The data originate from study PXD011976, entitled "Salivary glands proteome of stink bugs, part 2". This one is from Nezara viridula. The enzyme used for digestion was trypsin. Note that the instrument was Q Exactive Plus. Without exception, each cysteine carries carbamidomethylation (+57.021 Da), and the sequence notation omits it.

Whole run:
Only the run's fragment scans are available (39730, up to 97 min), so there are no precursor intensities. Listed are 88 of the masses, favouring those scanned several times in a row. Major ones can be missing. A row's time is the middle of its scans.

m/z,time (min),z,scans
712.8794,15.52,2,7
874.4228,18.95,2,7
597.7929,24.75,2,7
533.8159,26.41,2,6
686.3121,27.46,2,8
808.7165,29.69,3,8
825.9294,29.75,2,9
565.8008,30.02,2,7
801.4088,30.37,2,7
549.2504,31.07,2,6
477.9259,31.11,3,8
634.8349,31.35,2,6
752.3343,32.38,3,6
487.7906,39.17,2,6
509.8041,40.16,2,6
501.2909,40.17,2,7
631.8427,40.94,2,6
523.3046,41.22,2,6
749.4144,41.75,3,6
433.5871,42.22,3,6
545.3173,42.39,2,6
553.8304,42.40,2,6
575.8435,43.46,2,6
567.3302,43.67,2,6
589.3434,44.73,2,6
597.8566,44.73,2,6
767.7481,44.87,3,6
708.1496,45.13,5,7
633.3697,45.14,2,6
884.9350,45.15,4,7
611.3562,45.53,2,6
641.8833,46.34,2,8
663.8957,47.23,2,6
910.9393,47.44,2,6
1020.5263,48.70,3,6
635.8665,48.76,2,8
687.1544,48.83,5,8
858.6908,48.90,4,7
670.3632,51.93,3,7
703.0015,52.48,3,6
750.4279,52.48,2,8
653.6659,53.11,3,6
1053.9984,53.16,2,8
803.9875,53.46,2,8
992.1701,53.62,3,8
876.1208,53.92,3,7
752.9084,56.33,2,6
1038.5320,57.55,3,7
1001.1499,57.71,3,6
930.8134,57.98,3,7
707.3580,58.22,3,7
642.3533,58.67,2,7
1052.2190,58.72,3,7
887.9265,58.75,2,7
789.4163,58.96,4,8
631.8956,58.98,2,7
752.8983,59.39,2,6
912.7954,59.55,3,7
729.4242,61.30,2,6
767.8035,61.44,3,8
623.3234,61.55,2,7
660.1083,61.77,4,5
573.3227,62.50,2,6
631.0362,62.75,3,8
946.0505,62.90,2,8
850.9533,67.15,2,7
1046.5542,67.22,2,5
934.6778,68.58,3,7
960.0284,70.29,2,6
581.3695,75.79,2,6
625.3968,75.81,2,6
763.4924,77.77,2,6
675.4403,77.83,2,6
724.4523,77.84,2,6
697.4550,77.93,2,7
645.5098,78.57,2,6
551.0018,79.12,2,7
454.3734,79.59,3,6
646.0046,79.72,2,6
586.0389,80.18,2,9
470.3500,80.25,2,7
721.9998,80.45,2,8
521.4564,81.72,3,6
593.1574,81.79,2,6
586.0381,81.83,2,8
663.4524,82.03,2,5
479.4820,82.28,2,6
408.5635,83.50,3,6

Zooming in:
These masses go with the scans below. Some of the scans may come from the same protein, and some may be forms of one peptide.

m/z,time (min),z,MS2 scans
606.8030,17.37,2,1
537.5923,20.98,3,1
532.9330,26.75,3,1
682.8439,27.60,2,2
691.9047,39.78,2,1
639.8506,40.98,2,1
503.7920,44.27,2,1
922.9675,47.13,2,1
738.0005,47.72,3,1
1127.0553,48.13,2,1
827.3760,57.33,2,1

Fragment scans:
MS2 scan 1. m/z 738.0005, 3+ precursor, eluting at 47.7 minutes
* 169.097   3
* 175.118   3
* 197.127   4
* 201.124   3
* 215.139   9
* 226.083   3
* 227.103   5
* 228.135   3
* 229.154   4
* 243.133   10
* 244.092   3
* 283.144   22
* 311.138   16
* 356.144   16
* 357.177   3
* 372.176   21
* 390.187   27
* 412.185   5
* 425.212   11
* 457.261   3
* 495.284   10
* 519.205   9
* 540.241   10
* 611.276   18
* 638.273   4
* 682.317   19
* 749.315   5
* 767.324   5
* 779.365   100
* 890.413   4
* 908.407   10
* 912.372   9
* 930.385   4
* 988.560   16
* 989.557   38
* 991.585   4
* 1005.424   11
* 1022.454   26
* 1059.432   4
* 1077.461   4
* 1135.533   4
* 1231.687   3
Likeliest peptide: FYTPEEYFLNEPAADYSR, near certain, 99%
Interpreted peaks: {"779.365": "y7", "390.187": "y7++", "1022.454": "y9", "283.144": "a2", "682.317": "y6", "611.276": "y5", "311.138": "b2", "356.144": "int. PEE", "1005.424": "y9-NH3", "425.212": "y3", "908.407": "y8", "540.241": "y4", "519.205": "int. PEEY", "912.372": "b7-H2O", "767.324": "b6", "412.185": "b3", "749.315": "b6-H2O", "227.103": "int. PE", "1135.533": "y10", "1059.432": "b8-H2O", "930.385": "b7", "1077.461": "b8", "244.092": "int. NE", "175.118": "y1", "169.097": "int. PA", "226.083": "int. NE-H2O", "357.177": "int. LNE", "228.135": "int. LN"}

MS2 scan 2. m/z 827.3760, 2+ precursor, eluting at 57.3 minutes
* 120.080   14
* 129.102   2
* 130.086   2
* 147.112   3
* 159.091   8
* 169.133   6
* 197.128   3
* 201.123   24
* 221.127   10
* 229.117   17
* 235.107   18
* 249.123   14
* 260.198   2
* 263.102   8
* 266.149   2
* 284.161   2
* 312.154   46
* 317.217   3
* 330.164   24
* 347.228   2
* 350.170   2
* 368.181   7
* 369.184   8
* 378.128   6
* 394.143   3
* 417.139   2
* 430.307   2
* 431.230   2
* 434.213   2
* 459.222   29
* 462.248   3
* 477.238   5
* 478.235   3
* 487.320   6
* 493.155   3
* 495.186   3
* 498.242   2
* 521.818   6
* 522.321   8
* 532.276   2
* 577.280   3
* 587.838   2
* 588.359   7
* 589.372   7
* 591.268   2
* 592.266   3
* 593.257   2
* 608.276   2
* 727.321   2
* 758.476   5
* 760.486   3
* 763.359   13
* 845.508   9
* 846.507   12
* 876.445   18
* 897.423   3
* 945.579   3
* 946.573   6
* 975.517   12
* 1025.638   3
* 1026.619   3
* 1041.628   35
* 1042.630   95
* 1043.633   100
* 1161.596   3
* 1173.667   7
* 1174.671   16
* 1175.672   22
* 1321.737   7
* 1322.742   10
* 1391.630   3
Likeliest peptide: DFDDWVLWDDSIK, near certain, 99%
Interpreted peaks: {"235.107": "a2", "876.445": "y7", "120.080": "imm(F)", "763.359": "y6", "975.517": "y8", "263.102": "b2", "159.091": "imm(W)", "378.128": "b3", "493.155": "b4", "1161.596": "y9", "1391.630": "y11", "577.280": "y5", "147.112": "y1", "347.228": "y3", "260.198": "y2", "130.086": "y1-NH3", "129.102": "y1-H2O"}

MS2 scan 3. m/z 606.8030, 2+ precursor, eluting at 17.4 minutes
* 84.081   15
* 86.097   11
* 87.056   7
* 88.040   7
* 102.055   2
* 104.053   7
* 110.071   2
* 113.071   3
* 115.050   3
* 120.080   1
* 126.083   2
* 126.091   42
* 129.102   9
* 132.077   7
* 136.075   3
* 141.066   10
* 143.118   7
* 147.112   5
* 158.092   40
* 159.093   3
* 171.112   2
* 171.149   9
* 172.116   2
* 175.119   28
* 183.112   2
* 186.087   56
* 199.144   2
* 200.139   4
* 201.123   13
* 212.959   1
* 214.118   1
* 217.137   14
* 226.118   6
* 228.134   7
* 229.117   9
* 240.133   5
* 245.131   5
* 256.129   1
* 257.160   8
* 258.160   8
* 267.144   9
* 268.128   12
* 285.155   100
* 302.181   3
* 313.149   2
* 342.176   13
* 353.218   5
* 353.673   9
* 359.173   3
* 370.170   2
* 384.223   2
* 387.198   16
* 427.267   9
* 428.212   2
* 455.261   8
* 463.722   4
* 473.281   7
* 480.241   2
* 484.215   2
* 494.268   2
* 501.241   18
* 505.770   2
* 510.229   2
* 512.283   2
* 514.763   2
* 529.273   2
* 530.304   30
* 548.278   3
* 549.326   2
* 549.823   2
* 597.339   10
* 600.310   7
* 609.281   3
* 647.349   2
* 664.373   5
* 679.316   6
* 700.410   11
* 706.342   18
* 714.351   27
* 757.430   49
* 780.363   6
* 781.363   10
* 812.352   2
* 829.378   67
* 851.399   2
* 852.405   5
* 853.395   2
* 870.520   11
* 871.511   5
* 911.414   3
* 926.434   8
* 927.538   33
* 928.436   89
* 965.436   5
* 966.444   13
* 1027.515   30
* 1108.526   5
Likeliest peptide: NAVVDNVNPDR, near certain, 99%
Interpreted peaks: {"285.155": "b3", "829.378": "y7", "186.087": "b2", "158.092": "a2", "1027.515": "y9", "175.119": "y1", "714.351": "y6", "501.241": "y4", "387.198": "y3", "268.128": "b3-NH3", "267.144": "b3-H2O", "171.149": "int. VV-CO", "257.160": "a3", "600.310": "y5", "87.056": "a1", "88.040": "imm(D)", "143.118": "int. AV-CO", "911.414": "y8-NH3", "484.215": "y4-NH3", "370.170": "y3-NH3", "428.212": "int. VVDN", "812.352": "y7-NH3", "171.112": "int. AV", "384.223": "b4", "199.144": "int. VV", "214.118": "int. NV"}

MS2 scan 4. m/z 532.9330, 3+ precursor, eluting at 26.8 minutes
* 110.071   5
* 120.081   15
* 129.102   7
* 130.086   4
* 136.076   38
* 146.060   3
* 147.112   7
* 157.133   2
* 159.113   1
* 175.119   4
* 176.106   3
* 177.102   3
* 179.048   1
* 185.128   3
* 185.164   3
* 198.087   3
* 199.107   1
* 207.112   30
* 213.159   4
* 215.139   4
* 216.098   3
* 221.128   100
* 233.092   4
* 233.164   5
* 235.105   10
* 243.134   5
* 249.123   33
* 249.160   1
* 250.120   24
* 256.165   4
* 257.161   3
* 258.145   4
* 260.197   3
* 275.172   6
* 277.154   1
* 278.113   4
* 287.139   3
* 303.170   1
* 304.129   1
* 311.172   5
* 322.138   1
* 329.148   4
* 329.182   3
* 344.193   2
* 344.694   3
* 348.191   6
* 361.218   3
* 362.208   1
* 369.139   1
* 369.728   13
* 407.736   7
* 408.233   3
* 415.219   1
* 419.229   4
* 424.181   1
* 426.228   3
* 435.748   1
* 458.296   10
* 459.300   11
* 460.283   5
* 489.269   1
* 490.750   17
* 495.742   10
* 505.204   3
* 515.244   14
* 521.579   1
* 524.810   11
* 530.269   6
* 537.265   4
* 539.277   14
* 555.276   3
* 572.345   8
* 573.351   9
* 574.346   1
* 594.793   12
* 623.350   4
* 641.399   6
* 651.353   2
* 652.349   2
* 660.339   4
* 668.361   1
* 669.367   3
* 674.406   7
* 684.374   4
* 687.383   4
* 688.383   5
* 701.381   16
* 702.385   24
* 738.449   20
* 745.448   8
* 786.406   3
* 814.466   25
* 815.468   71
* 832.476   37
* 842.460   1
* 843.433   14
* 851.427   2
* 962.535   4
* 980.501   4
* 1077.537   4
Likeliest peptide: NYIEPHGYYVVSR, near certain, 99%
Interpreted peaks: {"136.076": "imm(Y)", "250.120": "a2", "490.750": "y8++", "843.433": "y7", "539.277": "y9++", "594.793": "y10-H2O++", "530.269": "y9-H2O++", "110.071": "imm(H)", "460.283": "y4", "1077.537": "y9", "175.119": "y1", "623.350": "y5", "278.113": "b2", "980.501": "y8", "660.339": "y11++", "786.406": "y6", "361.218": "y3", "344.193": "y3-NH3", "303.170": "y5-H2O++"}
Probable co-eluting peptide: TFIENPTIK, charge 2, m/z 531.80; its peaks: y1 147.112, b2 249.123, y2 260.197, b3 362.208, y4 458.296, y6 701.381, y7 814.466

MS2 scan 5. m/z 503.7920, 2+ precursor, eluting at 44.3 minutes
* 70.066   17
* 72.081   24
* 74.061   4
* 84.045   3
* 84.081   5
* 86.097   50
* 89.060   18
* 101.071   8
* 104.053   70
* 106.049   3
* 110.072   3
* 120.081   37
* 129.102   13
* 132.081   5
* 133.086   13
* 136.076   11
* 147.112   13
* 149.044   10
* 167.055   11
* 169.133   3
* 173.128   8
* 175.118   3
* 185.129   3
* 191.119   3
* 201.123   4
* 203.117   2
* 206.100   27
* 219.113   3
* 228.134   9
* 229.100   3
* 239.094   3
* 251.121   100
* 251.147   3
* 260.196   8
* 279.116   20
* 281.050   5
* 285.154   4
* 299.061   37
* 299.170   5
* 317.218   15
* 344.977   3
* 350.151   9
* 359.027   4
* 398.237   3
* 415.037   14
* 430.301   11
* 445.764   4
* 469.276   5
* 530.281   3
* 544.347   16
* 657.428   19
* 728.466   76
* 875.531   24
Likeliest peptide: MFAINIGLK, near certain, 99%
Interpreted peaks: {"251.121": "a2", "728.466": "y7", "104.053": "imm(M)", "86.097": "imm(L/I)", "120.081": "imm(F)", "875.531": "y8", "279.116": "b2", "657.428": "y6", "544.347": "y5", "317.218": "y3", "147.112": "y1", "129.102": "y1-H2O", "430.301": "y4", "350.151": "b3", "228.134": "int. IN", "260.196": "y2", "84.081": "imm(K-NH3)", "299.170": "int. AIN", "285.154": "int. NIG", "185.129": "int. AI", "191.119": "int. FA-CO", "398.237": "int. INIG", "219.113": "int. FA"}

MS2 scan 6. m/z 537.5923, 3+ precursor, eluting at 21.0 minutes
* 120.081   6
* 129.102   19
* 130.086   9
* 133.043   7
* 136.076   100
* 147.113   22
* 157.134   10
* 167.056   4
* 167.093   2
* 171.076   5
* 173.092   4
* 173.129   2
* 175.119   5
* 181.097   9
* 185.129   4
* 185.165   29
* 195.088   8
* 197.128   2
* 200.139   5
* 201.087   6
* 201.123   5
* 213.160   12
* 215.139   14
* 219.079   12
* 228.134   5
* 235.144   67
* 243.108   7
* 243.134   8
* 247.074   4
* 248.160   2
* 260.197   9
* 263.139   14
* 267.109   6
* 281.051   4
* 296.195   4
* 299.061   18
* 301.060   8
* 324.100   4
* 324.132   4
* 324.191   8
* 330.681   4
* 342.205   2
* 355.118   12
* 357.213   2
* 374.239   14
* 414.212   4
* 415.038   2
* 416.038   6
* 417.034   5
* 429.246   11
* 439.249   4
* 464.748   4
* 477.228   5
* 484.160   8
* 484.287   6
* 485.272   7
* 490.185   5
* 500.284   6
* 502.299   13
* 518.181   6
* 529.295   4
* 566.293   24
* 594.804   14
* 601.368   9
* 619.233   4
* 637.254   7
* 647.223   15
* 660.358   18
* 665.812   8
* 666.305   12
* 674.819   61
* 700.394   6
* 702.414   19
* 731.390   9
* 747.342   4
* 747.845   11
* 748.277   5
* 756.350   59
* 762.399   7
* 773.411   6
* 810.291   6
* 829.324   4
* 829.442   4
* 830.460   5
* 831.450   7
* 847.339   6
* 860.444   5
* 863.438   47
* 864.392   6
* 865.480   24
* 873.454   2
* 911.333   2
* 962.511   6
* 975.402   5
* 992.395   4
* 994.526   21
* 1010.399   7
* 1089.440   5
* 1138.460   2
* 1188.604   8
Likeliest peptide: VYCGHEYTVQNLK, near certain, 99%
Interpreted peaks: {"136.076": "imm(Y)", "235.144": "a2", "674.819": "y11++", "756.350": "y12++", "865.480": "y7", "566.293": "y9++", "147.113": "y1", "994.526": "y8", "129.102": "y1-H2O", "702.414": "y6", "594.804": "y10++", "374.239": "y3", "263.139": "b2", "502.299": "y4", "355.118": "int. CGH", "666.305": "y11-NH3++", "747.845": "y12-NH3++", "260.197": "y2", "601.368": "y5", "130.086": "y1-NH3", "484.160": "int. CGHE", "195.088": "int. GH", "1188.604": "y10", "665.812": "y11-H2O++", "133.043": "imm(C(cam))", "1010.399": "b8", "243.108": "int. QN", "485.272": "y4-NH3", "267.109": "int. HE", "484.287": "y4-H2O", "518.181": "int. YCGH", "200.139": "int. VQ-CO", "201.123": "int. TV", "228.134": "int. VQ", "324.100": "int. YC", "992.395": "b8-H2O", "747.342": "y12-H2O++", "324.132": "int. GHE", "357.213": "y3-NH3", "173.129": "int. TV-CO", "167.093": "int. GH-CO"}

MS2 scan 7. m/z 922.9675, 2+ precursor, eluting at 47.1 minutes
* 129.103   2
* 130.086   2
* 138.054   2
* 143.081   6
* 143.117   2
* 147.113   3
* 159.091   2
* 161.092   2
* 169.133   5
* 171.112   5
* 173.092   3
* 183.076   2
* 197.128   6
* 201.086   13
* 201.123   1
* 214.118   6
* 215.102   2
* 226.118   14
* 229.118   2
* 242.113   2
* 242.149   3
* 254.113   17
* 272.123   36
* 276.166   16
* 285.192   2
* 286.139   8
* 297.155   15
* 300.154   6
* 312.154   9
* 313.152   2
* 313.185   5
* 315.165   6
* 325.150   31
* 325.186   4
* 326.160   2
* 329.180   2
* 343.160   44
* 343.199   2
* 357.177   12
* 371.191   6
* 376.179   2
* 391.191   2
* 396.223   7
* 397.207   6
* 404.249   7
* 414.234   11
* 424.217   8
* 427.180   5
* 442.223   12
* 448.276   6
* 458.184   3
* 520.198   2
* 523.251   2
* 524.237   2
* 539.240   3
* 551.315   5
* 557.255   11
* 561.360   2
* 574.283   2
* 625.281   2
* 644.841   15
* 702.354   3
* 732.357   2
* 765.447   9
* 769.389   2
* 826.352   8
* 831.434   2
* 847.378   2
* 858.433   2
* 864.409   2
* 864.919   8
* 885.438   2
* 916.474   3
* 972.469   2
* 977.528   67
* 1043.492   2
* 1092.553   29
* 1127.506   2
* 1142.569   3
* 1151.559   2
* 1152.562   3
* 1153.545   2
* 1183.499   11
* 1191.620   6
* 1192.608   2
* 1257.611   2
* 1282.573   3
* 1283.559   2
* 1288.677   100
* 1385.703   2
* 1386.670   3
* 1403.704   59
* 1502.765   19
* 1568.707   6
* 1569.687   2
Likeliest peptide: EAAAVDPVDPDTLFSAVK, near certain, 99%
Interpreted peaks: {"1288.677": "y12", "977.528": "y9", "1403.704": "y13", "343.160": "b4", "272.123": "b3", "325.150": "b4-H2O", "1092.553": "y10", "1502.765": "y14", "254.113": "b3-H2O", "644.841": "y12++", "201.086": "b2", "357.177": "int. AAVD", "442.223": "b5", "414.234": "a5", "557.255": "b6", "312.154": "int. VDP", "765.447": "y7", "424.217": "b5-H2O", "286.139": "int. AVD", "404.249": "y4", "1191.620": "y11", "315.165": "a4", "143.081": "int. AA", "197.128": "int. PV", "214.118": "int. AAA", "427.180": "int. DPVD", "551.315": "y5", "169.133": "int. PV-CO", "171.112": "int. AV", "313.185": "int. AAAV", "147.113": "y1", "539.240": "b6-H2O", "242.149": "int. AAV", "1386.670": "y13-NH3", "702.354": "y13++", "173.092": "a2", "625.281": "int. PVDPDT", "183.076": "b2-H2O", "574.283": "int. PDTLF", "1385.703": "y13-H2O", "143.117": "int. AV-CO", "129.103": "y1-H2O", "130.086": "y1-NH3", "524.237": "int. PVDPD", "215.102": "int. VD"}

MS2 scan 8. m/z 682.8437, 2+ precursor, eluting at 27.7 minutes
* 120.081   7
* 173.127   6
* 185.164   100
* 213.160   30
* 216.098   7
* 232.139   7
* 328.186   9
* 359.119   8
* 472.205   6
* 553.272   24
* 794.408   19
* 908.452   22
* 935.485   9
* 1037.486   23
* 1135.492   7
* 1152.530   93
Likeliest peptide: VIDENIQSSFGR, near certain, 99%
Interpreted peaks: {"185.164": "a2", "1152.530": "y10", "213.160": "b2", "553.272": "y5", "1037.486": "y9", "908.452": "y8", "794.408": "y7", "328.186": "b3", "359.119": "int. DEN", "216.098": "int. QS", "1135.492": "y10-NH3", "120.081": "imm(F)", "232.139": "y2", "472.205": "int. IDEN"}

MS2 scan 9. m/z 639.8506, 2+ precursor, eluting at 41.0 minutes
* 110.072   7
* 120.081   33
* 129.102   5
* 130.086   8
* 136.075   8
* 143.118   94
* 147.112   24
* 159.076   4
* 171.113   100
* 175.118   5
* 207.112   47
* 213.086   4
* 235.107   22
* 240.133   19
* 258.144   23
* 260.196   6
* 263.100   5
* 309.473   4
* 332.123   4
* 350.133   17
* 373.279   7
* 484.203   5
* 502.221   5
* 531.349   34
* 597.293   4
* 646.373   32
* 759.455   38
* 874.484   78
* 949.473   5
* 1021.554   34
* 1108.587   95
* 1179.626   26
Likeliest peptide: VASFDLDGTLIK, near certain, 99%
Interpreted peaks: {"171.113": "b2", "1108.587": "y10", "143.118": "a2", "874.484": "y8", "207.112": "int. SF-CO", "759.455": "y7", "531.349": "y5", "1021.554": "y9", "120.081": "imm(F)", "646.373": "y6", "1179.626": "y11", "147.112": "y1", "258.144": "b3", "235.107": "int. SF", "240.133": "b3-H2O", "350.133": "int. SFD", "130.086": "y1-NH3", "373.279": "y3", "260.196": "y2", "129.102": "y1-H2O", "263.100": "int. FD", "159.076": "int. AS", "332.123": "int. SFD-H2O"}

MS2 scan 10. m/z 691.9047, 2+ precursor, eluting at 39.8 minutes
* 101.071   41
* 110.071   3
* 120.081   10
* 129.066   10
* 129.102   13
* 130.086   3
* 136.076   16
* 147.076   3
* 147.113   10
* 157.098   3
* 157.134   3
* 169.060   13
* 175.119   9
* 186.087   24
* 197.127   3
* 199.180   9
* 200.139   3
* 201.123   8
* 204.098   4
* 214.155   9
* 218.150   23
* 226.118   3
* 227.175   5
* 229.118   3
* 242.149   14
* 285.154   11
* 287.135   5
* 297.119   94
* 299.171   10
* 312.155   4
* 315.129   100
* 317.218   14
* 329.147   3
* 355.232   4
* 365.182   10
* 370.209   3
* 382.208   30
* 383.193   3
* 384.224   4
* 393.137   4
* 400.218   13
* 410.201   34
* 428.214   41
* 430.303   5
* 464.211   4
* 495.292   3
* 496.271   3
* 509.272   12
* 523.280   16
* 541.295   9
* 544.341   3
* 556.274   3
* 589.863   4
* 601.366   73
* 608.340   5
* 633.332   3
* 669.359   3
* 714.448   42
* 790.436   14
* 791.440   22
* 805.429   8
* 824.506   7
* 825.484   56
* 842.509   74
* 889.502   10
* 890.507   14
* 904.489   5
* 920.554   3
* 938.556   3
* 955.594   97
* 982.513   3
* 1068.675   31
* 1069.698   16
Likeliest peptide: EGQIIQIGNLVAK, near certain, 99%
Interpreted peaks: {"315.129": "b3", "955.594": "y9", "297.119": "b3-H2O", "842.509": "y8", "601.366": "y6", "825.484": "y8-NH3", "714.448": "y7", "428.214": "b4", "101.071": "imm(Q)", "410.201": "b4-H2O", "1068.675": "y10", "186.087": "int. GQ", "218.150": "y2", "242.149": "int. QI", "317.218": "y3", "400.218": "a4", "129.102": "y1-H2O", "169.060": "b2-H2O", "285.154": "int. IGN", "299.171": "int. GQI", "147.113": "y1", "541.295": "b5", "199.180": "int. II-CO", "214.155": "int. QI-CO", "201.123": "y2-NH3", "430.303": "y4", "287.135": "a3", "227.175": "int. II", "355.232": "int. QII", "384.224": "int. GNLV", "544.341": "y5", "669.359": "b6", "938.556": "y9-NH3", "200.139": "y2-H2O", "130.086": "y1-NH3"}

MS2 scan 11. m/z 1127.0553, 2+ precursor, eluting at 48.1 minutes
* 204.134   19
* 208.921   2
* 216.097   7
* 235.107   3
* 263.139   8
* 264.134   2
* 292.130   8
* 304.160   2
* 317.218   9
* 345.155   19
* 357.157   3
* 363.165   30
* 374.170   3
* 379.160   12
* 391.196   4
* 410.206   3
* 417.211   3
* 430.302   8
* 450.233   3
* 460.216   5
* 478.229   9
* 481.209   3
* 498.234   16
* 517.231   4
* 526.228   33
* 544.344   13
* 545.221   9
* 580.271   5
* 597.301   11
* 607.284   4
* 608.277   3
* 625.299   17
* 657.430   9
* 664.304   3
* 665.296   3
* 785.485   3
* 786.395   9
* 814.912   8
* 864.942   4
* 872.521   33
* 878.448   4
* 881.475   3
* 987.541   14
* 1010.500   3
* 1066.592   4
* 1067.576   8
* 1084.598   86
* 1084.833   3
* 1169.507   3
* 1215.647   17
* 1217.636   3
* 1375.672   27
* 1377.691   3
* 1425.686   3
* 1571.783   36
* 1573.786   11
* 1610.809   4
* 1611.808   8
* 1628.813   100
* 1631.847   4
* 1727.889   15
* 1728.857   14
Likeliest peptide: QSFYVGDAAGRPENWKDGKK, very likely, 90%
Interpreted peaks: {"1628.813": "y15", "1571.783": "y14", "526.228": "b4", "363.165": "b3", "345.155": "b3-H2O", "625.299": "b5", "498.234": "a4", "1727.889": "y16", "597.301": "a5", "786.395": "y14++", "814.912": "y15++", "263.139": "int. YV", "1611.808": "y15-NH3", "216.097": "b2", "607.284": "b5-H2O", "1610.809": "y15-H2O", "664.304": "b6-H2O", "608.277": "b5-NH3", "410.206": "int. FYV", "665.296": "b6-NH3", "1010.500": "y18-H2O++"}
Probable co-eluting peptide: FSQYVGPVCMPNSQLNLLGK, charge 2, m/z 1126.56; its peaks: y2 204.134, b2 235.107, y3 317.218, y4 430.302, y5 544.344, y6 657.430, y7 785.485, y8 872.521, b10 1169.507

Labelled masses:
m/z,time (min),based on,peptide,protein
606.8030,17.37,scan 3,NAVVDNVNPDR,PNK FHA domain-containing protein (A0A9P0EFE5)
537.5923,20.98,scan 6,VYCGHEYTVQNLK,hydroxyacylglutathione hydrolase (A0A9P0HB29)
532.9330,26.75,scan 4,NYIEPHGYYVVSR,PNK FHA domain-containing protein (A0A9P0EFE5)
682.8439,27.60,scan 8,VIDENIQSSFGR,hydroxyacylglutathione hydrolase (A0A9P0HB29)
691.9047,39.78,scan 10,EGQIIQIGNLVAK,hydroxyacylglutathione hydrolase (A0A9P0HB29)
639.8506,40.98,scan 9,VASFDLDGTLIK,PNK FHA domain-containing protein (A0A9P0EFE5)
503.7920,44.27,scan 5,MFAINIGLK,PNK FHA domain-containing protein (A0A9P0EFE5)
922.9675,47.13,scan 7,EAAAVDPVDPDTLFSAVK,hydroxyacylglutathione hydrolase (A0A9P0HB29)
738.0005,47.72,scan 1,FYTPEEYFLNEPAADYSR,PNK FHA domain-containing protein (A0A9P0EFE5)
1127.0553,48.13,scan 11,QSFYVGDAAGRPENWKDGKK,PNK FHA domain-containing protein (A0A9P0EFE5)
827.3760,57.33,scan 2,DFDDWVLWDDSIK,PNK FHA domain-containing protein (A0A9P0EFE5)

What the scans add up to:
- Scans 1, 2, 3, 4, 5, 9 and 11: 7 peptides of PNK FHA domain-containing protein (NEZAVI_LOCUS3562, A0A9P0EFE5). These scans cover residues 146-157, 167-179, 261-280, 289-315, 357-369 and 391-401 of its 496 residues.
- Scans 6, 7, 8 and 10: 4 peptides of hydroxyacylglutathione hydrolase (NEZAVI_LOCUS8203, A0A9P0HB29). These scans cover residues 67-84, 134-146, 210-222 and 268-279 of its 302 residues.